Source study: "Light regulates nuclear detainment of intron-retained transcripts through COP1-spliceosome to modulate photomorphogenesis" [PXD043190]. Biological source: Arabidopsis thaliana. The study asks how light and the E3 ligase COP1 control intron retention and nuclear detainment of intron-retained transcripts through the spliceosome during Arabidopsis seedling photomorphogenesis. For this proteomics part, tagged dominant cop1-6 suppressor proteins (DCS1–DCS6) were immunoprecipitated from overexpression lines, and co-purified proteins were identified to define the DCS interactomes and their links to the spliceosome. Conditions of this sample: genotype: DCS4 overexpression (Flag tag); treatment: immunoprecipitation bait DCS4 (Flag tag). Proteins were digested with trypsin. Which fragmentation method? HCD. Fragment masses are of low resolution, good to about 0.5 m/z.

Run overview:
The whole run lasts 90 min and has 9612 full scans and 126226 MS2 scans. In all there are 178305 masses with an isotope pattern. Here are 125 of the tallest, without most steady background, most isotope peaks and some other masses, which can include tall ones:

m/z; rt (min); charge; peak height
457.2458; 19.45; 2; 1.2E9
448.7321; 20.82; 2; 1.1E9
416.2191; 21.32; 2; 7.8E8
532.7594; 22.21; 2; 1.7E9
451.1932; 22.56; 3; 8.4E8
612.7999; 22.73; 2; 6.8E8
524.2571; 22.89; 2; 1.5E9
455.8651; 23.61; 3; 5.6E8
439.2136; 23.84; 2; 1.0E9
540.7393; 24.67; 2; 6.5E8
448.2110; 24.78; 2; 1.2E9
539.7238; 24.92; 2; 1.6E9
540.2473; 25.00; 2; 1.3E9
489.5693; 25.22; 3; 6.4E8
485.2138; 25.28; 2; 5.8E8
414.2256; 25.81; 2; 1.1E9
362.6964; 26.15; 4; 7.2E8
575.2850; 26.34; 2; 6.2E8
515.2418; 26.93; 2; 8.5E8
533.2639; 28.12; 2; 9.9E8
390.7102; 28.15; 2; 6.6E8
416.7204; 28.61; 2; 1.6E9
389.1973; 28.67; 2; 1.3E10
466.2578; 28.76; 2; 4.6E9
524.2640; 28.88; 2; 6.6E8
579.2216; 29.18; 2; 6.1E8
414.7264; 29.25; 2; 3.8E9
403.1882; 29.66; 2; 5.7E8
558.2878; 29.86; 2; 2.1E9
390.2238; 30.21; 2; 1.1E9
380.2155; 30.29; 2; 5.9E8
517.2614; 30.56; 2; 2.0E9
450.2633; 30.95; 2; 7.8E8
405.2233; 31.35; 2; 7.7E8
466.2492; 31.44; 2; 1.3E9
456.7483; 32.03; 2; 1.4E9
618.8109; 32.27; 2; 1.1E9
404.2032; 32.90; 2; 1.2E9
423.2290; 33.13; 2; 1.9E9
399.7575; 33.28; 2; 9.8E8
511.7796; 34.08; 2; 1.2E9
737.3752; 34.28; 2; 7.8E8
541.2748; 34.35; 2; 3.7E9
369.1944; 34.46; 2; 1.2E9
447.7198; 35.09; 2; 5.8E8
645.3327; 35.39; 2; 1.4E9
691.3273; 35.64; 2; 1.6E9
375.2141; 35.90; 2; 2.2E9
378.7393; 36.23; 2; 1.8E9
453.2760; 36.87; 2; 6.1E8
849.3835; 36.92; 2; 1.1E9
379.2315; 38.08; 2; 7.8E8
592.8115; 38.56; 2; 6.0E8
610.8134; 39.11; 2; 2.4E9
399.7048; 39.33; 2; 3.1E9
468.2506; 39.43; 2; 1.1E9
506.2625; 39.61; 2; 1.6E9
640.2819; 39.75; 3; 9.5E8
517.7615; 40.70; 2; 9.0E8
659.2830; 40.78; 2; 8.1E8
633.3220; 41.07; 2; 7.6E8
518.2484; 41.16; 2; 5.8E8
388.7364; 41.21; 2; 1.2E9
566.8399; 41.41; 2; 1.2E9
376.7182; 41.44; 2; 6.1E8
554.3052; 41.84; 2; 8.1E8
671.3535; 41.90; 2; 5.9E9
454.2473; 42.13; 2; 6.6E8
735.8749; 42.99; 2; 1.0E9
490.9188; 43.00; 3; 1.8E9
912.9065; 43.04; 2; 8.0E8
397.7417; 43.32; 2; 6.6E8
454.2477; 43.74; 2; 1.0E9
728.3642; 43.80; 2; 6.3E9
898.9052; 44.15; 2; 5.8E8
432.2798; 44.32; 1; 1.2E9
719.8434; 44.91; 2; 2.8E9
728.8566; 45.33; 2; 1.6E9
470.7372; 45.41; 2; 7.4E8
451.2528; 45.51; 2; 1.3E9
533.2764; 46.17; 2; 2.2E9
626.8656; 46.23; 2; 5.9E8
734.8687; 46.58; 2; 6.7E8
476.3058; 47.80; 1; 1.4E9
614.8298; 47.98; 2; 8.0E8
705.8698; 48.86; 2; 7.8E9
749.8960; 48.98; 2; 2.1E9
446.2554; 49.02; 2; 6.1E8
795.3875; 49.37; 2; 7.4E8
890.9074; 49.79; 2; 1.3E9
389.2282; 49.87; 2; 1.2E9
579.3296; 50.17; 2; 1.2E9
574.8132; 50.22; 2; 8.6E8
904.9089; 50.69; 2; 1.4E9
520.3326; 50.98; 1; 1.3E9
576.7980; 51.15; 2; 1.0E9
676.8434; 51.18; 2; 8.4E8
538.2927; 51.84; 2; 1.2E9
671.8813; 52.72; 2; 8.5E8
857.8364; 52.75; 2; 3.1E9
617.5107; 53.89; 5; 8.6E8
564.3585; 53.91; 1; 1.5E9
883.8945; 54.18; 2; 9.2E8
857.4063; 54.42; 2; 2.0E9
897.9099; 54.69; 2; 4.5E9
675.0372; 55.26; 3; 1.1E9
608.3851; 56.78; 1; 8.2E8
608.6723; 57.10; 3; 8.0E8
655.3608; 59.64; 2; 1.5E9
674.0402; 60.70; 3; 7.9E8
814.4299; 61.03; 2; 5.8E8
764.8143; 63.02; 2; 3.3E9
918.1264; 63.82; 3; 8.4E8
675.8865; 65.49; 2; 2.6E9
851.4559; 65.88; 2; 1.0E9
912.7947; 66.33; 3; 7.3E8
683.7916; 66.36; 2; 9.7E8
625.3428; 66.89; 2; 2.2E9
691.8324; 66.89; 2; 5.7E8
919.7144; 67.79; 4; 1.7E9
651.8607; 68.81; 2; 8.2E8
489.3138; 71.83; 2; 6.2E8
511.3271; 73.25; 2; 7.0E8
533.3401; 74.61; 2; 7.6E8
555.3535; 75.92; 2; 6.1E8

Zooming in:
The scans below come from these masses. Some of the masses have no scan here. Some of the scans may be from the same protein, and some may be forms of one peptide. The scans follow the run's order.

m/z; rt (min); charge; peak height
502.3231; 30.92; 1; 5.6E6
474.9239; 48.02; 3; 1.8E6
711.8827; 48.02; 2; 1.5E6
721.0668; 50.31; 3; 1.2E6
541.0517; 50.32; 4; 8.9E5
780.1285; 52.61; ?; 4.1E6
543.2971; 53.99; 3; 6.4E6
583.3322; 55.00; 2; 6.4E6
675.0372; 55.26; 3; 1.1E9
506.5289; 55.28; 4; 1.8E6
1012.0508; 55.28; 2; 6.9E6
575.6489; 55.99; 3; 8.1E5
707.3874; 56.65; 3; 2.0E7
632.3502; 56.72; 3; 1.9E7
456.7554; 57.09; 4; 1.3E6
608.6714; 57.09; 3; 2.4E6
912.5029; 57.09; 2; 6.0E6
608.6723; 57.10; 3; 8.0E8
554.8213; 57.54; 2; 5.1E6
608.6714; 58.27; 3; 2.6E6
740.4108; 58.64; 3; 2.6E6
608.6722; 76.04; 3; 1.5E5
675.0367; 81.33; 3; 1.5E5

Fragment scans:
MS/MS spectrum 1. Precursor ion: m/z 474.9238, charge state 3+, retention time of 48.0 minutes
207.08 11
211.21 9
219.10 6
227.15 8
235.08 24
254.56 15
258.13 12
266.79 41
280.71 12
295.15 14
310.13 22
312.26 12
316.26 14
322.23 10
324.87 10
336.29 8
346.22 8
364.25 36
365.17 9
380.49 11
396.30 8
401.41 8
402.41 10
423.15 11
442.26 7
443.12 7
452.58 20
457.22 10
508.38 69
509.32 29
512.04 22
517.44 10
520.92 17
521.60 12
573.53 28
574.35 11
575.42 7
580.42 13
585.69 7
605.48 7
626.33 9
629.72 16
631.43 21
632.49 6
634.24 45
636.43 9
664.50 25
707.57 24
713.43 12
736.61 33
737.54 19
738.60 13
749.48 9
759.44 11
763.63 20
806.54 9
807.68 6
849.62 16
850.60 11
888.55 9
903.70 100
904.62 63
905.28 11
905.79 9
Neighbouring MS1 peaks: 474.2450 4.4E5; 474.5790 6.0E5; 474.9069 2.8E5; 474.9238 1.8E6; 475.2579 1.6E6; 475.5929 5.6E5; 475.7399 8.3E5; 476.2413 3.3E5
Leading candidate: GVPEHPVAQPVHR (confident)
Source protein: ATP-dependent RNA helicase DEAH11, chloroplastic (At4g01020, P0CE10)
Peak assignments:
m/z 312.26: y2
m/z 452.58: y8^2+
m/z 508.38: y4
m/z 509.32: y4 13C
m/z 520.92: y9^2+
m/z 585.69: y10^2+
m/z 634.24: y11^2+
m/z 636.43: y5
m/z 707.57: y6
m/z 806.54: y7
m/z 807.68: y7 13C
m/z 903.70: y8
m/z 904.62: y8 13C

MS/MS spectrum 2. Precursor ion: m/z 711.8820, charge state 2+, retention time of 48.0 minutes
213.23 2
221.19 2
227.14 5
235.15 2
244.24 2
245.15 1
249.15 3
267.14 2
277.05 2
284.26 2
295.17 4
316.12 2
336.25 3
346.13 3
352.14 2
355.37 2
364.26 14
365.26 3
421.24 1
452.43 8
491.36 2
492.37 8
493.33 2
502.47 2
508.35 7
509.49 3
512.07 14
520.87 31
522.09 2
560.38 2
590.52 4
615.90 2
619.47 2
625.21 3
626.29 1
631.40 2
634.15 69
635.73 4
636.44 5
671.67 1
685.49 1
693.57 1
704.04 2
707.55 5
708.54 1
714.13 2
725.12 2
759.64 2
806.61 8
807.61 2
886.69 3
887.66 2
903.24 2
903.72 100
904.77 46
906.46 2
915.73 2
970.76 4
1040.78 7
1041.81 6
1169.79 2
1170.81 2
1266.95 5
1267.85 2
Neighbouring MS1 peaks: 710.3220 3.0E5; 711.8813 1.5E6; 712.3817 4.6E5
Same neutral mass as scan 1, in a different charge state and at about the same time. Recurring here: that scan's y4, y5, y6, y7, y8, y8^2+, y9^2+ and y11^2+.
Leading candidate: GVPEHPVAQPVHR (confident)
Source protein: ATP-dependent RNA helicase DEAH11, chloroplastic (At4g01020, P0CE10)
Peak assignments:
m/z 295.17: y2-17
m/z 355.37: a4
m/z 452.43: y8^2+
m/z 492.37: a5
m/z 508.35: y4
m/z 509.49: y4 13C
m/z 512.07: y9-18^2+
m/z 520.87: y9^2+
m/z 634.15: y11^2+
m/z 636.44: y5
m/z 707.55: y6
m/z 708.54: y6 13C
m/z 759.64: a8
m/z 806.61: y7
m/z 807.61: y7 13C
m/z 886.69: y8-17
m/z 887.66: y8-17 13C
m/z 903.72: y8
m/z 904.77: y8 13C
m/z 1040.78: y9
m/z 1041.81: y9 13C
m/z 1169.79: y10
m/z 1266.95: y11
m/z 1267.85: y11 13C

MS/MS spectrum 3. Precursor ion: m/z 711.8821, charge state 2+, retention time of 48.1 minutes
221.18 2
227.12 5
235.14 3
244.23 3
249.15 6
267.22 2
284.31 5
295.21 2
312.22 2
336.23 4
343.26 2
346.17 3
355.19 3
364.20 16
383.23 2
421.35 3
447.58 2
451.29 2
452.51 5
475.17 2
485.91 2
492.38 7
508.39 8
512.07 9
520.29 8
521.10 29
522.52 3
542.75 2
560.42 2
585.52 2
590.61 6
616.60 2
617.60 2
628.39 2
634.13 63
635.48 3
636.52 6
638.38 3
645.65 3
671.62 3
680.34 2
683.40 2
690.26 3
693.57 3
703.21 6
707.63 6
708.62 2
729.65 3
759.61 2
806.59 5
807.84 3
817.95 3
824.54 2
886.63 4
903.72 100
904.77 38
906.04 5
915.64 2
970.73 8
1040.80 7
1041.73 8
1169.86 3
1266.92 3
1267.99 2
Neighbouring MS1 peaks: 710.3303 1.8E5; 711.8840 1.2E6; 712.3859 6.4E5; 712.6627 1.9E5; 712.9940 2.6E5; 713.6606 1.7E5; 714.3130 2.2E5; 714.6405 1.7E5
Same neutral mass as scan 1, in a different charge state and at about the same time. Shared peaks include scan 1's y4, y5, y6, y7, y8, y8^2+, y9^2+ and y11^2+.
Leading candidate: GVPEHPVAQPVHR (confident)
Source protein: ATP-dependent RNA helicase DEAH11, chloroplastic (At4g01020, P0CE10)
Peak assignments:
m/z 295.21: y2-17
m/z 312.22: y2
m/z 383.23: b4
m/z 452.51: y8^2+
m/z 492.38: a5
m/z 508.39: y4
m/z 512.07: y9-18^2+
m/z 520.29: b5
m/z 521.10: y9^2+
m/z 634.13: y11^2+
m/z 636.52: y5
m/z 703.21: p-18^2+
m/z 707.63: y6
m/z 708.62: y6 13C
m/z 806.59: y7
m/z 886.63: y8-17
m/z 903.72: y8
m/z 904.77: y8 13C
m/z 915.64: b9
m/z 1040.80: y9
m/z 1169.86: y10
m/z 1266.92: y11
m/z 1267.99: y11 13C

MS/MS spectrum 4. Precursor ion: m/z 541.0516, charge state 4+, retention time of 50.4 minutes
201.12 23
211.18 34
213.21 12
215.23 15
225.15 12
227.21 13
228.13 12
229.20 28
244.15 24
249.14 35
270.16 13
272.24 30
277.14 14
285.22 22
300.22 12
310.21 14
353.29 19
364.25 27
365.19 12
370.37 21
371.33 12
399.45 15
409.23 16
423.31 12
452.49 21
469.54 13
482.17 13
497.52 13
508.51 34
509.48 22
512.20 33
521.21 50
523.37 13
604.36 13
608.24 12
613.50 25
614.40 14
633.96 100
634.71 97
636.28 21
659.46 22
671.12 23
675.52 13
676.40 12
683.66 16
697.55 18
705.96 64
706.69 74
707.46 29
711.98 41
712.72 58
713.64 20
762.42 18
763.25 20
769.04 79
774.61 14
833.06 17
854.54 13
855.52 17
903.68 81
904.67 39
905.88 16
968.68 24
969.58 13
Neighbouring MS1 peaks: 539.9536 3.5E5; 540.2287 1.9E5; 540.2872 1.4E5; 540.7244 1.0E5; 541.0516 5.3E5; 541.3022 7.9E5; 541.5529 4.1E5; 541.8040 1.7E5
Against scan 3, this peptide measures about 738.43 Da heavier. The peaks in common include that scan's y4, y8, y8^2+, y9^2+ and y11^2+.
Leading candidate: GGIGLVELGVPEHPVAQPVHR (confident)
Source protein: ATP-dependent RNA helicase DEAH11, chloroplastic (At4g01020, P0CE10)
Peak assignments:
m/z 285.22: b4
m/z 452.49: y8^2+
m/z 497.52: b6
m/z 508.51: y4
m/z 521.21: y9^2+
m/z 633.96: y11^2+
m/z 683.66: y12^2+
m/z 711.98: y13^2+
m/z 833.06: y15^2+
m/z 903.68: y8
m/z 904.67: y8 13C

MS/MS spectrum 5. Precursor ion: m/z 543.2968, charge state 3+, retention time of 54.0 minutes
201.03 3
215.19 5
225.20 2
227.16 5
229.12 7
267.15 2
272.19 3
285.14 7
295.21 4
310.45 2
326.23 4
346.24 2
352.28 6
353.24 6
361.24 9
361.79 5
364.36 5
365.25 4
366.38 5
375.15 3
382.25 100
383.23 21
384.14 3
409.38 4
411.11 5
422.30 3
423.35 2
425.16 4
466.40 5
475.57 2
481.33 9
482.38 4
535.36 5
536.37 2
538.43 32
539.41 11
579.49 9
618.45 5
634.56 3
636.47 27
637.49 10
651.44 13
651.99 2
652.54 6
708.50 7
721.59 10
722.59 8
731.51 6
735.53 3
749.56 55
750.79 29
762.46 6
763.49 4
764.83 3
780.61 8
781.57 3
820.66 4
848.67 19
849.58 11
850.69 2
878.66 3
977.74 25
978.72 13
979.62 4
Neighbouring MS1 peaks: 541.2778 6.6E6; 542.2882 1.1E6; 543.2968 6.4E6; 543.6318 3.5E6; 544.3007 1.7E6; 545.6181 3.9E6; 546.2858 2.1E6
Leading candidate: TIHGGIGLVELGVPEH (confident)
Source protein: ATP-dependent RNA helicase DEAH11, chloroplastic (At4g01020, P0CE10)
Peak assignments:
m/z 215.19: b2
m/z 352.28: b3
m/z 382.25: y3
m/z 383.23: y3 13C
m/z 409.38: b4
m/z 466.40: b5
m/z 481.33: y4
m/z 482.38: y4 13C
m/z 538.43: y5
m/z 539.41: y5 13C
m/z 579.49: b6
m/z 618.45: b7-18
m/z 636.47: b7
m/z 637.49: b7 13C
m/z 651.44: y6
m/z 721.59: a8
m/z 731.51: b8-18
m/z 749.56: b8
m/z 762.46: y7-18
m/z 763.49: y7-18 13C
m/z 780.61: y7
m/z 781.57: y7 13C
m/z 848.67: b9
m/z 849.58: b9 13C
m/z 977.74: b10
m/z 978.72: b10 13C

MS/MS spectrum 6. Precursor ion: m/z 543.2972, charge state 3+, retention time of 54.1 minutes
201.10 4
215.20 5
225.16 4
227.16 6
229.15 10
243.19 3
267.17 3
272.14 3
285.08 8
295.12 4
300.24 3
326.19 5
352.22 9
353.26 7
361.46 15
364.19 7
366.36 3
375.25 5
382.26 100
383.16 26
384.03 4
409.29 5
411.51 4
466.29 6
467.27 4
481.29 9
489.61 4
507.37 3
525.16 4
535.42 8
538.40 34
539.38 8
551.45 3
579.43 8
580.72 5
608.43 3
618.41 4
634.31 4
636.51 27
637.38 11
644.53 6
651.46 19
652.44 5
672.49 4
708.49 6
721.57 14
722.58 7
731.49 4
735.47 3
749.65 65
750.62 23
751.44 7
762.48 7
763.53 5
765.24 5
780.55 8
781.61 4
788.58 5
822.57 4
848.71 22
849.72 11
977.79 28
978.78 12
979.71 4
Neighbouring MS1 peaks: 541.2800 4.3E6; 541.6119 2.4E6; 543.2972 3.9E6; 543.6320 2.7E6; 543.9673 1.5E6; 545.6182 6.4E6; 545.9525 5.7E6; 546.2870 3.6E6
Same precursor as scan 5 and at about the same time. Shared peaks include scan 5's b8, b9, b10, y3, y4, y5, y6 and y7.
Leading candidate: TIHGGIGLVELGVPEH (confident)
Source protein: ATP-dependent RNA helicase DEAH11, chloroplastic (At4g01020, P0CE10)
Peak assignments:
m/z 215.20: b2
m/z 352.22: b3
m/z 382.26: y3
m/z 383.16: y3 13C
m/z 409.29: b4
m/z 466.29: b5
m/z 481.29: y4
m/z 538.40: y5
m/z 539.38: y5 13C
m/z 579.43: b6
m/z 618.41: b7-18
m/z 636.51: b7
m/z 637.38: b7 13C
m/z 651.46: y6
m/z 652.44: y6 13C
m/z 672.49: b14^2+
m/z 749.65: b8
m/z 750.62: b8 13C
m/z 762.48: y7-18
m/z 780.55: y7
m/z 781.61: y7 13C
m/z 848.71: b9
m/z 849.72: b9 13C
m/z 977.79: b10
m/z 978.78: b10 13C

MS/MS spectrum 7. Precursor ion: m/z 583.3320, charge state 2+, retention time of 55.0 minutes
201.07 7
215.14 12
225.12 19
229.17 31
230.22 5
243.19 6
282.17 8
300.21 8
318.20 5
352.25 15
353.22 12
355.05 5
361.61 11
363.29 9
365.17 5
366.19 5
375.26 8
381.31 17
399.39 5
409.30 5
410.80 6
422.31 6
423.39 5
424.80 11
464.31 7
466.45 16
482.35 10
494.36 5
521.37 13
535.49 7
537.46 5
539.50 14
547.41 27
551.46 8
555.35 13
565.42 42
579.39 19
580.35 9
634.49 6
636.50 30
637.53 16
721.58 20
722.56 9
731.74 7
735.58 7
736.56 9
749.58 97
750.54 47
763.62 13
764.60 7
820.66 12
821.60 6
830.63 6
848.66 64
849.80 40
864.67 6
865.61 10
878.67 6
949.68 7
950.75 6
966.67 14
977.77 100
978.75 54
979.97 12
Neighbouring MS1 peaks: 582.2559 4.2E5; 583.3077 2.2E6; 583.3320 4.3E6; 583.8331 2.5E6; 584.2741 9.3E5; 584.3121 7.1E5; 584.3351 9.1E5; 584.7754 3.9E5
Compared with scan 5, the neutral mass is about 462.22 Da lighter. Recurring here: that scan's b3, b4, b5, b6, b7, b8, b9 and b10. Shifted by that mass: scan 5's y7 to 318.20 (y3 here).
Leading candidate: TIHGGIGLVELG (confident)
Source protein: ATP-dependent RNA helicase DEAH11, chloroplastic (At4g01020, P0CE10)
Peak assignments:
m/z 215.14: b2
m/z 300.21: y3-18
m/z 318.20: y3
m/z 352.25: b3
m/z 381.31: a4
m/z 399.39: y4-18
m/z 409.30: b4
m/z 466.45: b5
m/z 579.39: b6
m/z 580.35: b6 13C
m/z 636.50: b7
m/z 637.53: b7 13C
m/z 721.58: a8
m/z 731.74: b8-18
m/z 749.58: b8
m/z 750.54: b8 13C
m/z 820.66: a9
m/z 830.63: b9-18
m/z 848.66: b9
m/z 849.80: b9 13C
m/z 949.68: a10
m/z 977.77: b10
m/z 978.75: b10 13C

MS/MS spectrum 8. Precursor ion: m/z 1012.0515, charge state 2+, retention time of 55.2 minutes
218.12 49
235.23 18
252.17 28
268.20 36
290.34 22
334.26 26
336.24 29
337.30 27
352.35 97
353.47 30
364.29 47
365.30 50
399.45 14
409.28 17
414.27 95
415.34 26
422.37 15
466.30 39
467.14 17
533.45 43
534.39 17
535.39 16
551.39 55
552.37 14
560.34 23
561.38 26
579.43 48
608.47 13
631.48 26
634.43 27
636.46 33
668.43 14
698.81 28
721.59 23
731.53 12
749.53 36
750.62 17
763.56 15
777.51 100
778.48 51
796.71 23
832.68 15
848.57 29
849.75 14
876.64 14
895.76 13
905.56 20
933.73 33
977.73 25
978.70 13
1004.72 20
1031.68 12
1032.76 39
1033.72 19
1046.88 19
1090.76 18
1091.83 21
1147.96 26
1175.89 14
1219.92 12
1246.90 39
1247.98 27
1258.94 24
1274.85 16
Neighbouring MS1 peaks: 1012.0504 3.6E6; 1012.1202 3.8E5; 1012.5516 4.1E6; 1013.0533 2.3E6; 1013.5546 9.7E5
Relative to scan 6, this peptide measures about 395.22 Da heavier. The peaks in common include that scan's b3, b4, b5, b6, b7, b8, b9 and b10. Moved by the same mass: that scan's y3 to 777.51 (y7 here), y4 to 876.64 (y8 here), y5 to 933.73 (y9 here).
Leading candidate: TIHGGIGLVELGVPEHPVAQ (confident)
Source protein: ATP-dependent RNA helicase DEAH11, chloroplastic (At4g01020, P0CE10)
Peak assignments:
m/z 218.12: y2
m/z 334.26: b3-18
m/z 352.35: b3
m/z 353.47: b3 13C
m/z 409.28: b4
m/z 414.27: y4
m/z 415.34: y4 13C
m/z 466.30: b5
m/z 533.45: y5-18
m/z 551.39: y5
m/z 552.37: y5 13C
m/z 561.38: b6-18
m/z 579.43: b6
m/z 608.47: a7
m/z 636.46: b7
m/z 721.59: a8
m/z 731.53: b8-18
m/z 749.53: b8
m/z 750.62: b8 13C
m/z 777.51: y7
m/z 778.48: y7 13C
m/z 848.57: b9
m/z 849.75: b9 13C
m/z 876.64: y8
m/z 933.73: y9
m/z 977.73: b10
m/z 978.70: b10 13C
m/z 1090.76: b11
m/z 1246.90: b13
m/z 1247.98: b13 13C
m/z 1274.85: y12

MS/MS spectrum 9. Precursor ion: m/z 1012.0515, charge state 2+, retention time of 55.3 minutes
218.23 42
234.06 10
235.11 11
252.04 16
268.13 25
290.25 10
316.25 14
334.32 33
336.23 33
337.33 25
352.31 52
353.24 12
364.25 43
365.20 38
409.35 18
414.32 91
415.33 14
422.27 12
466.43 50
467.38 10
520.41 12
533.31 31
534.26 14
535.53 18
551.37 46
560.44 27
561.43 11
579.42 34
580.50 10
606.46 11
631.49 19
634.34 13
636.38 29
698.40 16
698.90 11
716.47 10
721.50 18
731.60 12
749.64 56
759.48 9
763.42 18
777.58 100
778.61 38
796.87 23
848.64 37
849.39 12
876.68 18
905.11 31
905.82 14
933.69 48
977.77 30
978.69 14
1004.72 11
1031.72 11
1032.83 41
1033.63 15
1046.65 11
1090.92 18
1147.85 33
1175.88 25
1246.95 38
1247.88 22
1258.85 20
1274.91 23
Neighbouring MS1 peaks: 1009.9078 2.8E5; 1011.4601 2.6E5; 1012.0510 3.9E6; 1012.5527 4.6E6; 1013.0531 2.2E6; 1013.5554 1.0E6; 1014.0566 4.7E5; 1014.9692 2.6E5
The same precursor as scan 8 and at about the same time. Shared peaks include scan 8's b13, y2, y4, y5, y7, y8, y9 and y12.
Leading candidate: TIHGGIGLVELGVPEHPVAQ (confident)
Source protein: ATP-dependent RNA helicase DEAH11, chloroplastic (At4g01020, P0CE10)
Peak assignments:
m/z 218.23: y2
m/z 334.32: b3-18
m/z 352.31: b3
m/z 353.24: b3 13C
m/z 409.35: b4
m/z 414.32: y4
m/z 415.33: y4 13C
m/z 466.43: b5
m/z 467.38: b5 13C
m/z 533.31: y5-18
m/z 534.26: y5-18 13C
m/z 551.37: y5
m/z 579.42: b6
m/z 580.50: b6 13C
m/z 636.38: b7
m/z 721.50: a8
m/z 731.60: b8-18
m/z 749.64: b8
m/z 759.48: y7-18
m/z 777.58: y7
m/z 778.61: y7 13C
m/z 848.64: b9
m/z 876.68: y8
m/z 905.11: y18^2+
m/z 933.69: y9
m/z 977.77: b10
m/z 978.69: b10 13C
m/z 1046.65: y10
m/z 1090.92: b11
m/z 1147.85: b12
m/z 1175.88: y11
m/z 1246.95: b13
m/z 1247.88: b13 13C
m/z 1274.91: y12

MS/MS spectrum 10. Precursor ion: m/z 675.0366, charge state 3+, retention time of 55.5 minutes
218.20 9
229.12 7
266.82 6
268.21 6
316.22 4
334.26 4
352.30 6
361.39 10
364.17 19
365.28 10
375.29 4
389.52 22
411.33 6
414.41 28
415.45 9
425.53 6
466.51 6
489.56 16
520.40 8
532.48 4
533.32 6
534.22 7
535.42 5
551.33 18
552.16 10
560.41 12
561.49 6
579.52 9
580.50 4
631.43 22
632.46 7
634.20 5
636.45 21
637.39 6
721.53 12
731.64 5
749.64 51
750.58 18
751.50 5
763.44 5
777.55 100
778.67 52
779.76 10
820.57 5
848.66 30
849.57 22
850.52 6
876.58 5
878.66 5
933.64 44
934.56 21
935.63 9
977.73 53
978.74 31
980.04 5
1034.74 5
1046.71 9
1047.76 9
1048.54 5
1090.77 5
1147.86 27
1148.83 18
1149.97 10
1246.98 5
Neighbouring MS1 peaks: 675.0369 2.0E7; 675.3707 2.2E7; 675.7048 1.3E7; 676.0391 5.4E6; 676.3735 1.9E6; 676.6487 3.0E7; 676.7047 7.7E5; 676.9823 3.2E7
Same neutral mass as scan 8, in a different charge state and at about the same time. Shared peaks include that scan's b11, b13, y2, y4, y5, y7, y8 and y9.
Leading candidate: TIHGGIGLVELGVPEHPVAQ (confident)
Source protein: ATP-dependent RNA helicase DEAH11, chloroplastic (At4g01020, P0CE10)
Peak assignments:
m/z 218.20: y2
m/z 334.26: b3-18
m/z 352.30: b3
m/z 375.29: b8^2+
m/z 389.52: y7^2+
m/z 414.41: y4
m/z 415.45: y4 13C
m/z 466.51: b5
m/z 489.56: b10^2+
m/z 551.33: y5
m/z 579.52: b6
m/z 580.50: b6 13C
m/z 636.45: b7
m/z 637.39: b7 13C
m/z 721.53: a8
m/z 731.64: b8-18
m/z 749.64: b8
m/z 750.58: b8 13C
m/z 777.55: y7
m/z 778.67: y7 13C
m/z 848.66: b9
m/z 876.58: y8
m/z 933.64: y9
m/z 934.56: y9 13C
m/z 977.73: b10
m/z 978.74: b10 13C
m/z 1046.71: y10
m/z 1090.77: b11
m/z 1147.86: b12
m/z 1148.83: b12 13C
m/z 1246.98: b13

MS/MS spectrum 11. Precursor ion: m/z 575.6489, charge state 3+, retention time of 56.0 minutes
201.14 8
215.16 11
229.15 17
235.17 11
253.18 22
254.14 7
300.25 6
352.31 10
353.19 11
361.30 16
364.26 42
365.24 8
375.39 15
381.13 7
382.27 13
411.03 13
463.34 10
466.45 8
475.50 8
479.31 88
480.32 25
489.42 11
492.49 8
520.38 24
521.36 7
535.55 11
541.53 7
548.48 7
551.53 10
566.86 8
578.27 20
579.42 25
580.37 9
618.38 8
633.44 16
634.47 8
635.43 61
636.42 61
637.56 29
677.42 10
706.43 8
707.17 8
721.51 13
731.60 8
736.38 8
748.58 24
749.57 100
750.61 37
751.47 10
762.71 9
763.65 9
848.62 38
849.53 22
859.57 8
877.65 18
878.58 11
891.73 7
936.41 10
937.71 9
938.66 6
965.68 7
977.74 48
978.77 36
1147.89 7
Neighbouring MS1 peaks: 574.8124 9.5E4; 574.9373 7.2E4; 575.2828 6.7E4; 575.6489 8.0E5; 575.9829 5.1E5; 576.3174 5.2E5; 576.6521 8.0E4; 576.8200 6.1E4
Relative to scan 6, the neutral mass is about 97.06 Da heavier. The peaks in common include scan 6's b2, b3, b5, b6, b8, b9 and b10. Moved by the same mass: that scan's y3 to 479.31 (y4 here), y4 to 578.27 (y5 here), y5 to 635.43 (y6 here), y6 to 748.58 (y7 here), y7 to 877.65 (y8 here).
Leading candidate: TIHGGIGLVELGVPEHP (confident)
Source protein: ATP-dependent RNA helicase DEAH11, chloroplastic (At4g01020, P0CE10)
Peak assignments:
m/z 215.16: b2
m/z 235.17: y2-18
m/z 253.18: y2
m/z 352.31: b3
m/z 364.26: y3-18
m/z 365.24: y3-18 13C
m/z 375.39: b8^2+
m/z 382.27: y3
m/z 466.45: b5
m/z 479.31: y4
m/z 480.32: y4 13C
m/z 578.27: y5
m/z 579.42: b6
m/z 580.37: b6 13C
m/z 618.38: b7-18 or y6-17
m/z 635.43: y6
m/z 748.58: y7
m/z 749.57: b8
m/z 750.61: b8 13C
m/z 848.62: b9
m/z 849.53: b9 13C
m/z 859.57: y8-18
m/z 877.65: y8
m/z 878.58: y8 13C
m/z 977.74: b10
m/z 978.77: b10 13C
m/z 1147.89: b12

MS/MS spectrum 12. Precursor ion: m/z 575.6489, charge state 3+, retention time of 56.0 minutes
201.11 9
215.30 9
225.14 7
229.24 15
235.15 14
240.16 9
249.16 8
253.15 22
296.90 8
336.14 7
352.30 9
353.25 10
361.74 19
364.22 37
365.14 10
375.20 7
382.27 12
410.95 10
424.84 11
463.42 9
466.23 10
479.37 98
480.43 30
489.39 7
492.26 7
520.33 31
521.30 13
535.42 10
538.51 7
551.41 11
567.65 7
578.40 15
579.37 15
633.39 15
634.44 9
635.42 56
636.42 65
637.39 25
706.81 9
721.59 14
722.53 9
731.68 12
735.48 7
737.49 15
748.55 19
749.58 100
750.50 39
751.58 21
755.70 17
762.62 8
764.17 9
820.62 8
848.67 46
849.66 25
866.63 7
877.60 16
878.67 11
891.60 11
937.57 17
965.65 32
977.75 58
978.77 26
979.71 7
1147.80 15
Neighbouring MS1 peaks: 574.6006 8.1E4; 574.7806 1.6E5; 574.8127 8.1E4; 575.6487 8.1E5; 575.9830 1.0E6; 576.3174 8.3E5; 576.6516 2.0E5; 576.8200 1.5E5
Same precursor as scan 11 and at about the same time. Recurring here: that scan's b12, y2, y3, y4, y5, y6, y7 and y8.
Leading candidate: TIHGGIGLVELGVPEHP (confident)
Source protein: ATP-dependent RNA helicase DEAH11, chloroplastic (At4g01020, P0CE10)
Peak assignments:
m/z 215.30: b2
m/z 253.15: y2
m/z 352.30: b3
m/z 382.27: y3
m/z 424.84: b9^2+
m/z 466.23: b5
m/z 479.37: y4
m/z 480.43: y4 13C
m/z 578.40: y5
m/z 579.37: b6
m/z 635.42: y6
m/z 636.42: b7
m/z 637.39: b7 13C
m/z 748.55: y7
m/z 749.58: b8
m/z 750.50: b8 13C
m/z 848.67: b9
m/z 849.66: b9 13C
m/z 877.60: y8
m/z 878.67: y8 13C
m/z 977.75: b10
m/z 978.77: b10 13C
m/z 1147.80: b12

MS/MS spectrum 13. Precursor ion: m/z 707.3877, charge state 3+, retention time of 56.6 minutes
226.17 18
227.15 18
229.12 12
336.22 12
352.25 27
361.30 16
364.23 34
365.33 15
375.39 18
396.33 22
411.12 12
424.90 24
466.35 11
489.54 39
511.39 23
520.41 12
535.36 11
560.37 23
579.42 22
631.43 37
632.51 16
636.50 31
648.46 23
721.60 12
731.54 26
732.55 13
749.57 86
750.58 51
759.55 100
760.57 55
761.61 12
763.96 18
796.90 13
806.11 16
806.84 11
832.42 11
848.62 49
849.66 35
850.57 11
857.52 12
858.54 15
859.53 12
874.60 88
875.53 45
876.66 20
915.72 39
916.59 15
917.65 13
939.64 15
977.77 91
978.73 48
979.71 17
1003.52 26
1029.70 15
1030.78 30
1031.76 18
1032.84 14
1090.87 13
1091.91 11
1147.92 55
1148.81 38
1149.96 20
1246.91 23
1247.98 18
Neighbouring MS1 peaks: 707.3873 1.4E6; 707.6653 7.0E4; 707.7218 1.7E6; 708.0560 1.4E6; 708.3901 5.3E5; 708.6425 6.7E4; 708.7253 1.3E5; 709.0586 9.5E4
Relative to scan 8, the neutral mass is about 97.05 Da heavier. Shared peaks include scan 8's b5, b6, b7, b8, b9, b10, b11 and b13. Moved by the same mass: that scan's y4 to 511.39 (y5 here), y5 to 648.46 (y6 here), y7 to 874.60 (y8 here), y9 to 1030.78 (y10 here).
Leading candidate: TIHGGIGLVELGVPEHPVAQP (confident)
Source protein: ATP-dependent RNA helicase DEAH11, chloroplastic (At4g01020, P0CE10)
Peak assignments:
m/z 352.25: b3
m/z 375.39: b8^2+
m/z 396.33: y4-18
m/z 424.90: b9^2+
m/z 466.35: b5
m/z 489.54: b10^2+
m/z 511.39: y5
m/z 579.42: b6
m/z 631.43: y6-17
m/z 632.51: y6-17 13C
m/z 636.50: b7
m/z 648.46: y6
m/z 721.60: a8
m/z 731.54: b8-18
m/z 732.55: b8-18 13C
m/z 749.57: b8
m/z 750.58: b8 13C
m/z 759.55: y7-18
m/z 760.57: y7-18 13C
m/z 848.62: b9
m/z 857.52: y8-17
m/z 874.60: y8
m/z 875.53: y8 13C
m/z 977.77: b10
m/z 978.73: b10 13C
m/z 1003.52: b20^2+
m/z 1030.78: y10
m/z 1031.76: y10 13C
m/z 1090.87: b11
m/z 1091.91: b11 13C
m/z 1147.92: b12
m/z 1148.81: b12 13C
m/z 1246.91: b13
m/z 1247.98: b13 13C

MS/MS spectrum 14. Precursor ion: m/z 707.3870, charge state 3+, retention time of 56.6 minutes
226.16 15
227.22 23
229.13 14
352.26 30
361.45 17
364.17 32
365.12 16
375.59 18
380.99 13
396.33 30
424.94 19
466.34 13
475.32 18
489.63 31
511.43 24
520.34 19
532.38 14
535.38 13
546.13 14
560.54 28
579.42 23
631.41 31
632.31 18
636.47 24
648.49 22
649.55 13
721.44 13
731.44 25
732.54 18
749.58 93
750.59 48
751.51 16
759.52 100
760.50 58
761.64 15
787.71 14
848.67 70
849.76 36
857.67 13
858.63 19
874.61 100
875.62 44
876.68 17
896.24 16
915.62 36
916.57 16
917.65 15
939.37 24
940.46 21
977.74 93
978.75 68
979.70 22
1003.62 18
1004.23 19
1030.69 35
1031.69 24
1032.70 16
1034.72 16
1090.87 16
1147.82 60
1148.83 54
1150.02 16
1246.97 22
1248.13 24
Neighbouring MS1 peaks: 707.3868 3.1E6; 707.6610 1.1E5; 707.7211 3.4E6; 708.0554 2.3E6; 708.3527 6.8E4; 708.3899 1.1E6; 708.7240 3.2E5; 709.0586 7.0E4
Same precursor as scan 13 and at about the same time. Shared peaks include that scan's b10^2+, b11, b12, b13, y5, y6, y8 and y10.
Leading candidate: TIHGGIGLVELGVPEHPVAQP (confident)
Source protein: ATP-dependent RNA helicase DEAH11, chloroplastic (At4g01020, P0CE10)
Peak assignments:
m/z 227.22: y2-17
m/z 352.26: b3
m/z 375.59: b8^2+
m/z 396.33: y4-18
m/z 424.94: b9^2+
m/z 466.34: b5
m/z 489.63: b10^2+
m/z 511.43: y5
m/z 546.13: b11^2+
m/z 579.42: b6
m/z 636.47: b7
m/z 648.49: y6
m/z 749.58: b8
m/z 750.59: b8 13C
m/z 759.52: y7-18
m/z 760.50: y7-18 13C
m/z 848.67: b9
m/z 849.76: b9 13C
m/z 874.61: y8
m/z 875.62: y8 13C
m/z 939.37: b19^2+
m/z 977.74: b10
m/z 978.75: b10 13C
m/z 1030.69: y10
m/z 1031.69: y10 13C
m/z 1090.87: b11
m/z 1147.82: b12
m/z 1148.83: b12 13C
m/z 1246.97: b13

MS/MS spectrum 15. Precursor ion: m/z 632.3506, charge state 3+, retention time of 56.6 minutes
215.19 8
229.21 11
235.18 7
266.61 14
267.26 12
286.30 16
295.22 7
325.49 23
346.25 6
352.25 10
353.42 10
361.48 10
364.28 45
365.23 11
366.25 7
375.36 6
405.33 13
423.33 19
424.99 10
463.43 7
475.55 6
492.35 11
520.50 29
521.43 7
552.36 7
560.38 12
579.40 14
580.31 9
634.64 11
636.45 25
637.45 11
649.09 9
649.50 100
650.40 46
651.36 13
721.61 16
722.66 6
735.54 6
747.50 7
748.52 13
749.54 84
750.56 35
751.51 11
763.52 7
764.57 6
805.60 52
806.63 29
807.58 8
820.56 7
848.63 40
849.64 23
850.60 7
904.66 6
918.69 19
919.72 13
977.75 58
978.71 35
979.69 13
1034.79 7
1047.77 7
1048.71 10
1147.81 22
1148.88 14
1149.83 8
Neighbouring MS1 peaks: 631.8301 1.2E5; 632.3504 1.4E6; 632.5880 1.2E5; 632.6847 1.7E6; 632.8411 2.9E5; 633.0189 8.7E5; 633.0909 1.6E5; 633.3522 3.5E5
Against scan 10, this peptide measures about 128.06 Da lighter. Recurring here: scan 10's b3, b6, b7, b8, b9, b10 and b12. Moved by the same mass, divided by the ion's charge: scan 10's y4 to 286.30 (y3 here), y5 to 423.33 (y4 here), y7 to 649.50 (y6 here), y7^2+ to 325.49 (y6^2+ here), y8 to 748.52 (y7 here).
Leading candidate: TIHGGIGLVELGVPEHPVA (confident)
Source protein: ATP-dependent RNA helicase DEAH11, chloroplastic (At4g01020, P0CE10)
Peak assignments:
m/z 215.19: b2
m/z 286.30: y3
m/z 325.49: y6^2+
m/z 352.25: b3
m/z 405.33: y4-18
m/z 423.33: y4
m/z 424.99: b9^2+
m/z 552.36: y5
m/z 579.40: b6
m/z 636.45: b7
m/z 637.45: b7 13C
m/z 649.50: y6
m/z 650.40: y6 13C
m/z 748.52: y7
m/z 749.54: b8
m/z 750.56: b8 13C
m/z 763.52: y16-18^2+
m/z 805.60: y8 or b16^2+
m/z 848.63: b9
m/z 849.64: b9 13C
m/z 918.69: y9
m/z 919.72: y9 13C
m/z 977.75: b10
m/z 978.71: b10 13C
m/z 1047.77: y10
m/z 1147.81: b12
m/z 1148.88: b12 13C

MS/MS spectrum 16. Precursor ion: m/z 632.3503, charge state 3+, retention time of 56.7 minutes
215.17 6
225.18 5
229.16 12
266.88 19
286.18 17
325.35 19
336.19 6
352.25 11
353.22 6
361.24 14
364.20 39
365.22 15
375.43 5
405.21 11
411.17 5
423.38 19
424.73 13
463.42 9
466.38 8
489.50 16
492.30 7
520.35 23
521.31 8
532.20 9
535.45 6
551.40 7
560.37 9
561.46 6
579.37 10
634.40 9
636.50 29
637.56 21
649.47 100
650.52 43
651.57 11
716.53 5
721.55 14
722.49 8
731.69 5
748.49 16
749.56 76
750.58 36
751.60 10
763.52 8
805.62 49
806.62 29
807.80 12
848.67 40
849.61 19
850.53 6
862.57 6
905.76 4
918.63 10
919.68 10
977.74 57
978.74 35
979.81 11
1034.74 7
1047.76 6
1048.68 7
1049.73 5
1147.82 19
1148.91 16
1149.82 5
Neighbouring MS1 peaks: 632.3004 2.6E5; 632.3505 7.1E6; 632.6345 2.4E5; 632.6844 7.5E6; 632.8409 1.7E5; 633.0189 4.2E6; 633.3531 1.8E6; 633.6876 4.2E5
Same precursor as scan 15 and at about the same time. Shared peaks include that scan's b12, y3, y4, y6, y6^2+, y7, y9 and y10.
Leading candidate: TIHGGIGLVELGVPEHPVA (confident)
Source protein: ATP-dependent RNA helicase DEAH11, chloroplastic (At4g01020, P0CE10)
Peak assignments:
m/z 215.17: b2
m/z 286.18: y3
m/z 325.35: y6^2+
m/z 352.25: b3
m/z 423.38: y4
m/z 466.38: b5
m/z 489.50: b10^2+
m/z 579.37: b6
m/z 636.50: b7
m/z 649.47: y6
m/z 650.52: y6 13C
m/z 721.55: a8
m/z 748.49: y7
m/z 749.56: b8
m/z 750.58: b8 13C
m/z 763.52: y16-18^2+
m/z 805.62: y8 or b16^2+
m/z 848.67: b9
m/z 849.61: b9 13C
m/z 918.63: y9
m/z 977.74: b10
m/z 978.74: b10 13C
m/z 1047.76: y10
m/z 1147.82: b12
m/z 1148.91: b12 13C

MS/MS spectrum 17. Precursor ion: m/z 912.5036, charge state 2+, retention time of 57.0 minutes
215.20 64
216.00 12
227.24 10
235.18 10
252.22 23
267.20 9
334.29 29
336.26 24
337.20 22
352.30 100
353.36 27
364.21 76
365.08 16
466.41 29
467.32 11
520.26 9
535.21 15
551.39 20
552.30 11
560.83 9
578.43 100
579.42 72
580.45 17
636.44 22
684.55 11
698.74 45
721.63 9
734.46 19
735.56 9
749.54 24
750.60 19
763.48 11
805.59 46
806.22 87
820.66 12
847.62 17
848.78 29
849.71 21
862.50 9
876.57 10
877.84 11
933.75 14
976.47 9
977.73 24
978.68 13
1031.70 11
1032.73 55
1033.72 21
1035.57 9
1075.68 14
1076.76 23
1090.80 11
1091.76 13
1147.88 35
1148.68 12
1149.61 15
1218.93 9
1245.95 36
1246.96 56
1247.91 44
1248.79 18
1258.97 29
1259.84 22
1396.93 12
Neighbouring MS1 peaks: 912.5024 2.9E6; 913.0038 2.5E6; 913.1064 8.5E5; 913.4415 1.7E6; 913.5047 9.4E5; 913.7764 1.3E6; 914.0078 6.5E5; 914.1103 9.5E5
Relative to scan 16, the neutral mass is about 71.04 Da lighter. Shared peaks include that scan's b5, b7, b8, b9, b10 and b12. Moved by the same mass: scan 16's y6 to 578.43 (y5 here), y9 to 847.62 (y8 here), y10 to 976.47 (y9 here).
Leading candidate: TIHGGIGLVELGVPEHPV (confident)
Source protein: ATP-dependent RNA helicase DEAH11, chloroplastic (At4g01020, P0CE10)
Peak assignments:
m/z 215.20: y2 or b2
m/z 334.29: b3-18 or y3-18
m/z 352.30: y3 or b3
m/z 466.41: b5
m/z 467.32: b5 13C
m/z 551.39: a6
m/z 578.43: y5
m/z 636.44: b7
m/z 721.63: a8
m/z 734.46: y7
m/z 735.56: y7 13C
m/z 749.54: b8
m/z 805.59: y16^2+ or b16^2+
m/z 847.62: y8
m/z 848.78: b9
m/z 976.47: y9
m/z 977.73: b10
m/z 978.68: b10 13C
m/z 1075.68: y10
m/z 1090.80: b11
m/z 1147.88: b12
m/z 1245.95: y12
m/z 1246.96: b13
m/z 1247.91: b13 13C

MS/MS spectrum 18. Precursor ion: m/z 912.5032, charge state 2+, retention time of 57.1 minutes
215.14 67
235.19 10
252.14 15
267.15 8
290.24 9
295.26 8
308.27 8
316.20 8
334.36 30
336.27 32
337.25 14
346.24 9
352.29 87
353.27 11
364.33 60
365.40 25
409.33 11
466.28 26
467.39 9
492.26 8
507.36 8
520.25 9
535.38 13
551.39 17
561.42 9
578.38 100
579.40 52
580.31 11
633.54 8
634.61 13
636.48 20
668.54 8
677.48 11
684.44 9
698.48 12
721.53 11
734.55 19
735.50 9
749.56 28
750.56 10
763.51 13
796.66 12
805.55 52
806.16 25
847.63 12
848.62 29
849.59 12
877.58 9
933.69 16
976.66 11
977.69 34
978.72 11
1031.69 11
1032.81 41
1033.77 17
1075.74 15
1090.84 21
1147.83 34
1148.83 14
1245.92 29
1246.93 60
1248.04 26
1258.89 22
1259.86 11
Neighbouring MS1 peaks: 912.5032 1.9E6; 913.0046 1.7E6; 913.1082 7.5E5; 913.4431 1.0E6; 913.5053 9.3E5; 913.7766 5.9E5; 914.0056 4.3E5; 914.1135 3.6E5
The same precursor as scan 17 and at about the same time. The peaks in common include that scan's b12, b13, y5, y7, y8, y9, y10 and y12.
Leading candidate: TIHGGIGLVELGVPEHPV (confident)
Source protein: ATP-dependent RNA helicase DEAH11, chloroplastic (At4g01020, P0CE10)
Peak assignments:
m/z 215.14: y2 or b2
m/z 334.36: b3-18 or y3-18
m/z 352.29: y3 or b3
m/z 409.33: b4
m/z 466.28: b5
m/z 467.39: b5 13C
m/z 551.39: a6
m/z 561.42: b6-18
m/z 578.38: y5
m/z 636.48: b7
m/z 677.48: y6
m/z 721.53: a8
m/z 734.55: y7
m/z 735.50: y7 13C
m/z 749.56: b8
m/z 750.56: b8 13C
m/z 805.55: y16^2+ or b16^2+
m/z 847.63: y8
m/z 848.62: b9
m/z 849.59: b9 13C
m/z 976.66: y9
m/z 977.69: b10
m/z 978.72: b10 13C
m/z 1075.74: y10
m/z 1090.84: b11
m/z 1147.83: b12
m/z 1148.83: b12 13C
m/z 1245.92: y12
m/z 1246.93: b13
m/z 1248.04: b13 13C

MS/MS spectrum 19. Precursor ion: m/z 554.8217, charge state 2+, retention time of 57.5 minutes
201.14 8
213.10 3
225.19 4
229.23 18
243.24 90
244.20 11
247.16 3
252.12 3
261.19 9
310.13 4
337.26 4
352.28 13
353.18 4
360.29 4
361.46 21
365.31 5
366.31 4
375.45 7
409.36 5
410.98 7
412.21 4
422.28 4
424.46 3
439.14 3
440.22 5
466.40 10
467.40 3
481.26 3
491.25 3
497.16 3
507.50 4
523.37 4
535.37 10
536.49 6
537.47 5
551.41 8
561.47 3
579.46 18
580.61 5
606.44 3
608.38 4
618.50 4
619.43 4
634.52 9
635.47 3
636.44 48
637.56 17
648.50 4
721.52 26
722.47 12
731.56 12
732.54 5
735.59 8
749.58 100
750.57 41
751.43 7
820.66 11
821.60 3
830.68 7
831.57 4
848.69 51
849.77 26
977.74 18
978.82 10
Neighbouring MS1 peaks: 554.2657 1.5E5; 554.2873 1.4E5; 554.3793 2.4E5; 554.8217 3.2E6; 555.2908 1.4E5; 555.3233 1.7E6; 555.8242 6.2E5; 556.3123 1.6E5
Relative to scan 7, the neutral mass is about 57.02 Da lighter. Shared peaks include that scan's b3, b4, b5, b6, b7, b8, b9 and b10. Shifted by that mass: scan 7's y3 to 261.19 (y2 here).
Leading candidate: TIHGGIGLVEL (confident)
Source protein: ATP-dependent RNA helicase DEAH11, chloroplastic (At4g01020, P0CE10)
Peak assignments:
m/z 243.24: y2-18
m/z 261.19: y2
m/z 352.28: b3
m/z 353.18: b3 13C
m/z 360.29: y3
m/z 409.36: b4
m/z 466.40: b5
m/z 467.40: b5 13C
m/z 561.47: b6-18
m/z 579.46: b6
m/z 580.61: b6 13C
m/z 618.50: b7-18
m/z 636.44: b7
m/z 637.56: b7 13C
m/z 721.52: a8
m/z 731.56: b8-18
m/z 732.54: b8-18 13C
m/z 749.58: b8
m/z 750.57: b8 13C
m/z 820.66: a9
m/z 830.68: b9-18
m/z 831.57: b9-18 13C
m/z 848.69: b9
m/z 849.77: b9 13C
m/z 977.74: b10
m/z 978.82: b10 13C

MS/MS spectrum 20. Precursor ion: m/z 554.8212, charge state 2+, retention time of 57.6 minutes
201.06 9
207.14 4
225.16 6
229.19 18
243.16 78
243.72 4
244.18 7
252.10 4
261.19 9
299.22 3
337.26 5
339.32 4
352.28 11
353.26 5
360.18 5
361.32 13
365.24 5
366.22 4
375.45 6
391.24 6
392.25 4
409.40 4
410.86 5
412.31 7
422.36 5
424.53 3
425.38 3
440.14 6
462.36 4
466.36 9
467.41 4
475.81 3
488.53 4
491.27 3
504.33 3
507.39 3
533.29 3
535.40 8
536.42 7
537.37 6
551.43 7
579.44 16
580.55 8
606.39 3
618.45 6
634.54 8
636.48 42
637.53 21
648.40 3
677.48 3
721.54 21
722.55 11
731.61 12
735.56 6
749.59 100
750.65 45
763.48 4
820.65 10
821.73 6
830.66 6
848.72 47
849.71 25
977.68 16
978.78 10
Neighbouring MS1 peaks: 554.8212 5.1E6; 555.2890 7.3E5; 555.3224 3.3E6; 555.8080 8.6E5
Same precursor as scan 19 and at about the same time. Recurring here: that scan's b5, b6, b7, b8, b9, b10, y2 and y3.
Leading candidate: TIHGGIGLVEL (confident)
Source protein: ATP-dependent RNA helicase DEAH11, chloroplastic (At4g01020, P0CE10)
Peak assignments:
m/z 261.19: y2
m/z 352.28: b3
m/z 360.18: y3
m/z 391.24: b4-18
m/z 409.40: b4
m/z 466.36: b5
m/z 551.43: a6
m/z 579.44: b6
m/z 618.45: b7-18
m/z 636.48: b7
m/z 637.53: b7 13C
m/z 721.54: a8
m/z 731.61: b8-18
m/z 749.59: b8
m/z 750.65: b8 13C
m/z 820.65: a9
m/z 830.66: b9-18
m/z 848.72: b9
m/z 849.71: b9 13C
m/z 977.68: b10
m/z 978.78: b10 13C

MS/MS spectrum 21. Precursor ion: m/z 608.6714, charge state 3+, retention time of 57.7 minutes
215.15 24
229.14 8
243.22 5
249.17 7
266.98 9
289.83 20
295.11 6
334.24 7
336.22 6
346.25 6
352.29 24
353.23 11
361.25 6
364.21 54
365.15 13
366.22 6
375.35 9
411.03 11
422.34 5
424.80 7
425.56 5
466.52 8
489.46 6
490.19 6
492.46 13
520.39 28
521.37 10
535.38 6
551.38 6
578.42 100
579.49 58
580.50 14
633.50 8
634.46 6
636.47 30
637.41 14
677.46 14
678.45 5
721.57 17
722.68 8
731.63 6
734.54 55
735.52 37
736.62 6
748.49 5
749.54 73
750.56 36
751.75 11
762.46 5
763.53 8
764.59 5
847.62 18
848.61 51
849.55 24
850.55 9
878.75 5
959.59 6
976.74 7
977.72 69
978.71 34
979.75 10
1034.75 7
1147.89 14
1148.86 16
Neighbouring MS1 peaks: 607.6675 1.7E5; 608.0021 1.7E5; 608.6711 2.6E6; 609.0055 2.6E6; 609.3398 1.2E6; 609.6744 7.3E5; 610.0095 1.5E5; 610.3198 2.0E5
Same neutral mass as scan 17, at another charge. Recurring here: scan 17's b8, b9, b10, b12, y5, y7, y8 and y9.
Leading candidate: TIHGGIGLVELGVPEHPV (confident)
Source protein: ATP-dependent RNA helicase DEAH11, chloroplastic (At4g01020, P0CE10)
Peak assignments:
m/z 215.15: y2 or b2
m/z 289.83: y5^2+
m/z 352.29: y3 or b3
m/z 375.35: b8^2+
m/z 578.42: y5
m/z 636.47: b7
m/z 637.41: b7 13C
m/z 677.46: y6
m/z 678.45: y6 13C
m/z 721.57: a8
m/z 731.63: b8-18
m/z 734.54: y7
m/z 749.54: b8
m/z 750.56: b8 13C
m/z 847.62: y8
m/z 848.61: b9
m/z 849.55: b9 13C
m/z 976.74: y9
m/z 977.72: b10
m/z 978.71: b10 13C
m/z 1147.89: b12

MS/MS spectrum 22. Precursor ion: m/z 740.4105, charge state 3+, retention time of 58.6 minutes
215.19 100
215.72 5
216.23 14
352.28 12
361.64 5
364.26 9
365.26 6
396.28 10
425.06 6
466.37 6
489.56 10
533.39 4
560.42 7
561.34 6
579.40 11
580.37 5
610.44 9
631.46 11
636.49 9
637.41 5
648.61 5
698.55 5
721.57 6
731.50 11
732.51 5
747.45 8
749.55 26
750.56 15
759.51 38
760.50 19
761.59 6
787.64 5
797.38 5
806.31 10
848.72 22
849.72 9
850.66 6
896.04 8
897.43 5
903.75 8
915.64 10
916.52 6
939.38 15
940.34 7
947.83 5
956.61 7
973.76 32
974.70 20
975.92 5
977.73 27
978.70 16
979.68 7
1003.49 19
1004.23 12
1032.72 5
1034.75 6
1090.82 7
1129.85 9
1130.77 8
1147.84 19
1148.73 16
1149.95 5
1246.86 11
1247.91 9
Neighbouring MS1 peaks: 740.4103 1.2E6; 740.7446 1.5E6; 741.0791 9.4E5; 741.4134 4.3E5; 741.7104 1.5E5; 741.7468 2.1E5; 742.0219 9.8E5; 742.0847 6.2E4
Relative to scan 13, the neutral mass is about 99.07 Da heavier. The peaks in common include scan 13's b8, b9, b9^2+, b10, b10^2+, b11, b12 and b13. Moved by the same mass: that scan's y5 to 610.44 (y6 here), y6 to 747.45 (y7 here), y8 to 973.76 (y9 here).
Leading candidate: TIHGGIGLVELGVPEHPVAQPV (confident)
Source protein: ATP-dependent RNA helicase DEAH11, chloroplastic (At4g01020, P0CE10)
Peak assignments:
m/z 215.19: y2 or b2
m/z 352.28: b3
m/z 396.28: y4-18
m/z 425.06: b9^2+
m/z 466.37: b5
m/z 489.56: b10^2+
m/z 579.40: b6
m/z 580.37: b6 13C
m/z 610.44: y6
m/z 636.49: b7
m/z 721.57: a8
m/z 731.50: b8-18
m/z 732.51: b8-18 13C
m/z 747.45: y7
m/z 749.55: b8
m/z 750.56: b8 13C
m/z 848.72: b9
m/z 849.72: b9 13C
m/z 903.75: b18^2+
m/z 939.38: b19^2+
m/z 956.61: y9-17
m/z 973.76: y9
m/z 974.70: y9 13C
m/z 977.73: b10
m/z 978.70: b10 13C
m/z 1003.49: y20^2+ or b20^2+
m/z 1090.82: b11
m/z 1129.85: y11 or b12-18
m/z 1147.84: b12
m/z 1148.73: b12 13C
m/z 1246.86: b13
m/z 1247.91: b13 13C

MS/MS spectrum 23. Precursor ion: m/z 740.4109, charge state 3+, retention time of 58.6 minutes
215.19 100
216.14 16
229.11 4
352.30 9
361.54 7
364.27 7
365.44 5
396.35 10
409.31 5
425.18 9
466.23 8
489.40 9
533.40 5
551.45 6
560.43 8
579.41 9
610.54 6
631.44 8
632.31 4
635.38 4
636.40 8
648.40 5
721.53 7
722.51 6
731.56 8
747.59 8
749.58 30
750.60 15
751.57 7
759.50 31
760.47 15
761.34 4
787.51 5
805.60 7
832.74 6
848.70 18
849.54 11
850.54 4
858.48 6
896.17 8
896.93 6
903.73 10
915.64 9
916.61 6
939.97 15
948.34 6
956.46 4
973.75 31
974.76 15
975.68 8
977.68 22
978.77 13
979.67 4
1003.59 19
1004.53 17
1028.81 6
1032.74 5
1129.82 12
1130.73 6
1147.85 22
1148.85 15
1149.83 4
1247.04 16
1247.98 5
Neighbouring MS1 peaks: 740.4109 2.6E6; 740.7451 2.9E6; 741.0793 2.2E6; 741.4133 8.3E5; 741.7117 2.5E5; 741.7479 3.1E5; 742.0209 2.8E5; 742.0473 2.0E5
The same precursor as scan 22 and at about the same time. Recurring here: scan 22's b10, b10^2+, b12, b13, b18^2+, y6, y7 and y9.
Leading candidate: TIHGGIGLVELGVPEHPVAQPV (confident)
Source protein: ATP-dependent RNA helicase DEAH11, chloroplastic (At4g01020, P0CE10)
Peak assignments:
m/z 215.19: y2 or b2
m/z 352.30: b3
m/z 396.35: y4-18
m/z 409.31: b4
m/z 425.18: b9^2+
m/z 466.23: b5
m/z 489.40: b10^2+
m/z 551.45: a6
m/z 579.41: b6
m/z 610.54: y6
m/z 636.40: b7
m/z 721.53: a8
m/z 731.56: b8-18
m/z 747.59: y7
m/z 749.58: b8
m/z 750.60: b8 13C
m/z 805.60: b16^2+
m/z 848.70: b9
m/z 849.54: b9 13C
m/z 903.73: b18^2+
m/z 973.75: y9
m/z 974.76: y9 13C
m/z 977.68: b10
m/z 978.77: b10 13C
m/z 1129.82: y11
m/z 1130.73: y11 13C
m/z 1147.85: b12
m/z 1148.85: b12 13C
m/z 1247.04: b13
m/z 1247.98: b13 13C

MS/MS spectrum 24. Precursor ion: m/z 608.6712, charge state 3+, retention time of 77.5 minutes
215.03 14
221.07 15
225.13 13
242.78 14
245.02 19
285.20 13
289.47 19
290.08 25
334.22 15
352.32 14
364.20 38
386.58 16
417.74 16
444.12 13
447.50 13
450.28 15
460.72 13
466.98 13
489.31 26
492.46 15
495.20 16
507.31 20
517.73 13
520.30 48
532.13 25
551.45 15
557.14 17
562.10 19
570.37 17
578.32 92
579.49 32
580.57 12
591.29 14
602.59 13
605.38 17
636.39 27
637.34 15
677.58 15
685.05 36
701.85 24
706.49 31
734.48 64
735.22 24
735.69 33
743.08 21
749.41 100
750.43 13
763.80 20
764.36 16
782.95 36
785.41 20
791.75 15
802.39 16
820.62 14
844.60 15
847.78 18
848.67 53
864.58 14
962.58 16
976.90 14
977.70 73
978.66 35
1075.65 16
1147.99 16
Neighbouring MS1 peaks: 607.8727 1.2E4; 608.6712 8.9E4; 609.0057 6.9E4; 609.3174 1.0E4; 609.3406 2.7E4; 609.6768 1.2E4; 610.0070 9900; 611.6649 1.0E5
The same neutral mass as scan 18, in a different charge state, but 20 min later. Shared peaks include scan 18's b7, b8, b9, b10, y5, y6, y7 and y10.
Leading candidate: TIHGGIGLVELGVPEHPV (confident)
Source protein: ATP-dependent RNA helicase DEAH11, chloroplastic (At4g01020, P0CE10)
Peak assignments:
m/z 215.03: y2 or b2
m/z 334.22: b3-18 or y3-18
m/z 352.32: y3 or b3
m/z 578.32: y5
m/z 636.39: b7
m/z 637.34: b7 13C
m/z 677.58: y6
m/z 734.48: y7
m/z 749.41: b8
m/z 750.43: b8 13C
m/z 848.67: b9
m/z 977.70: b10
m/z 978.66: b10 13C
m/z 1075.65: y10

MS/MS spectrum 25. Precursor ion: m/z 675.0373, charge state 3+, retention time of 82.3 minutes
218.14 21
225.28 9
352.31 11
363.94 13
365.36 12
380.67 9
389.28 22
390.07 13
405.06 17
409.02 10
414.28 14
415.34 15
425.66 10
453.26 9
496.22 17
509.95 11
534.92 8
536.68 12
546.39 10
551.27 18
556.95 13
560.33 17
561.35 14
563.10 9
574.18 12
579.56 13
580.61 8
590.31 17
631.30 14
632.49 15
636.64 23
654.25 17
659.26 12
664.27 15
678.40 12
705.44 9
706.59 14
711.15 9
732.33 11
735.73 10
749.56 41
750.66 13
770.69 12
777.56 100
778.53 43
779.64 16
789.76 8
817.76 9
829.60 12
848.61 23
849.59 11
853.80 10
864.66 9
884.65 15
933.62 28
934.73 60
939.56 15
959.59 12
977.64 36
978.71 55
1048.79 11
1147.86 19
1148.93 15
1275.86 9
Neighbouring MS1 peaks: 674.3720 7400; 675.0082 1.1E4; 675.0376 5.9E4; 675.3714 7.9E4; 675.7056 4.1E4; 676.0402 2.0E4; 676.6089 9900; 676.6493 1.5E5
The same neutral mass as scan 8, at another charge, but 27 min later. Shared peaks include scan 8's b8, b9, b10, y2, y4, y5, y7 and y9.
Leading candidate: TIHGGIGLVELGVPEHPVAQ (confident)
Source protein: ATP-dependent RNA helicase DEAH11, chloroplastic (At4g01020, P0CE10)
Peak assignments:
m/z 218.14: y2
m/z 352.31: b3
m/z 389.28: y7^2+
m/z 414.28: y4
m/z 551.27: y5
m/z 579.56: b6 or y11-18^2+
m/z 636.64: b7
m/z 749.56: b8
m/z 750.66: b8 13C
m/z 777.56: y7
m/z 778.53: y7 13C
m/z 848.61: b9
m/z 849.59: b9 13C
m/z 933.62: y9
m/z 977.64: b10
m/z 1147.86: b12
m/z 1148.93: b12 13C

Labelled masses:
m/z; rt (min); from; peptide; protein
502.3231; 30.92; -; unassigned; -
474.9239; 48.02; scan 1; GVPEHPVAQPVHR; At4g01020
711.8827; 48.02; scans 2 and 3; GVPEHPVAQPVHR; At4g01020
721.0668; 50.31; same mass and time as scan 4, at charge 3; GGIGLVELGVPEHPVAQPVHR; At4g01020
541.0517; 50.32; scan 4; GGIGLVELGVPEHPVAQPVHR; At4g01020
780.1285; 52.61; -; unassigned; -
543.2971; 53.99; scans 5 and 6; TIHGGIGLVELGVPEH; At4g01020
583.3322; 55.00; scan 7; TIHGGIGLVELG; At4g01020
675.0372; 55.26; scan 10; TIHGGIGLVELGVPEHPVAQ; At4g01020
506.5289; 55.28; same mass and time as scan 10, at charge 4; TIHGGIGLVELGVPEHPVAQ; At4g01020
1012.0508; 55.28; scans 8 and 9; TIHGGIGLVELGVPEHPVAQ; At4g01020
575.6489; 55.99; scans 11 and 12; TIHGGIGLVELGVPEHP; At4g01020
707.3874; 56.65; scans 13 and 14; TIHGGIGLVELGVPEHPVAQP; At4g01020
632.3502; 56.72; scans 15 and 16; TIHGGIGLVELGVPEHPVA; At4g01020
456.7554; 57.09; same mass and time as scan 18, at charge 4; TIHGGIGLVELGVPEHPV; At4g01020
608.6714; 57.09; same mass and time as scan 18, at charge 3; TIHGGIGLVELGVPEHPV; At4g01020
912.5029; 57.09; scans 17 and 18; TIHGGIGLVELGVPEHPV; At4g01020
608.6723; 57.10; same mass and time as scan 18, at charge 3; TIHGGIGLVELGVPEHPV; At4g01020
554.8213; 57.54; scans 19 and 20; TIHGGIGLVEL; At4g01020
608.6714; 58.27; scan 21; TIHGGIGLVELGVPEHPV; At4g01020
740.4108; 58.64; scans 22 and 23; TIHGGIGLVELGVPEHPVAQPV; At4g01020
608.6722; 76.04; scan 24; TIHGGIGLVELGVPEHPV; At4g01020
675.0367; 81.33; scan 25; TIHGGIGLVELGVPEHPVAQ; At4g01020

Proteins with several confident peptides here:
- Scans 1, 2, 3, 4, 5, 6, 7, 8, 9, 10, 11, 12, 13, 14, 15, 16, 17, 18, 19, 20, 21, 22, 23, 24 and 25: 11 peptides of ATP-dependent RNA helicase DEAH11, chloroplastic (At4g01020, P0CE10). These scans cover residues 1763-1786 of its 1787 residues.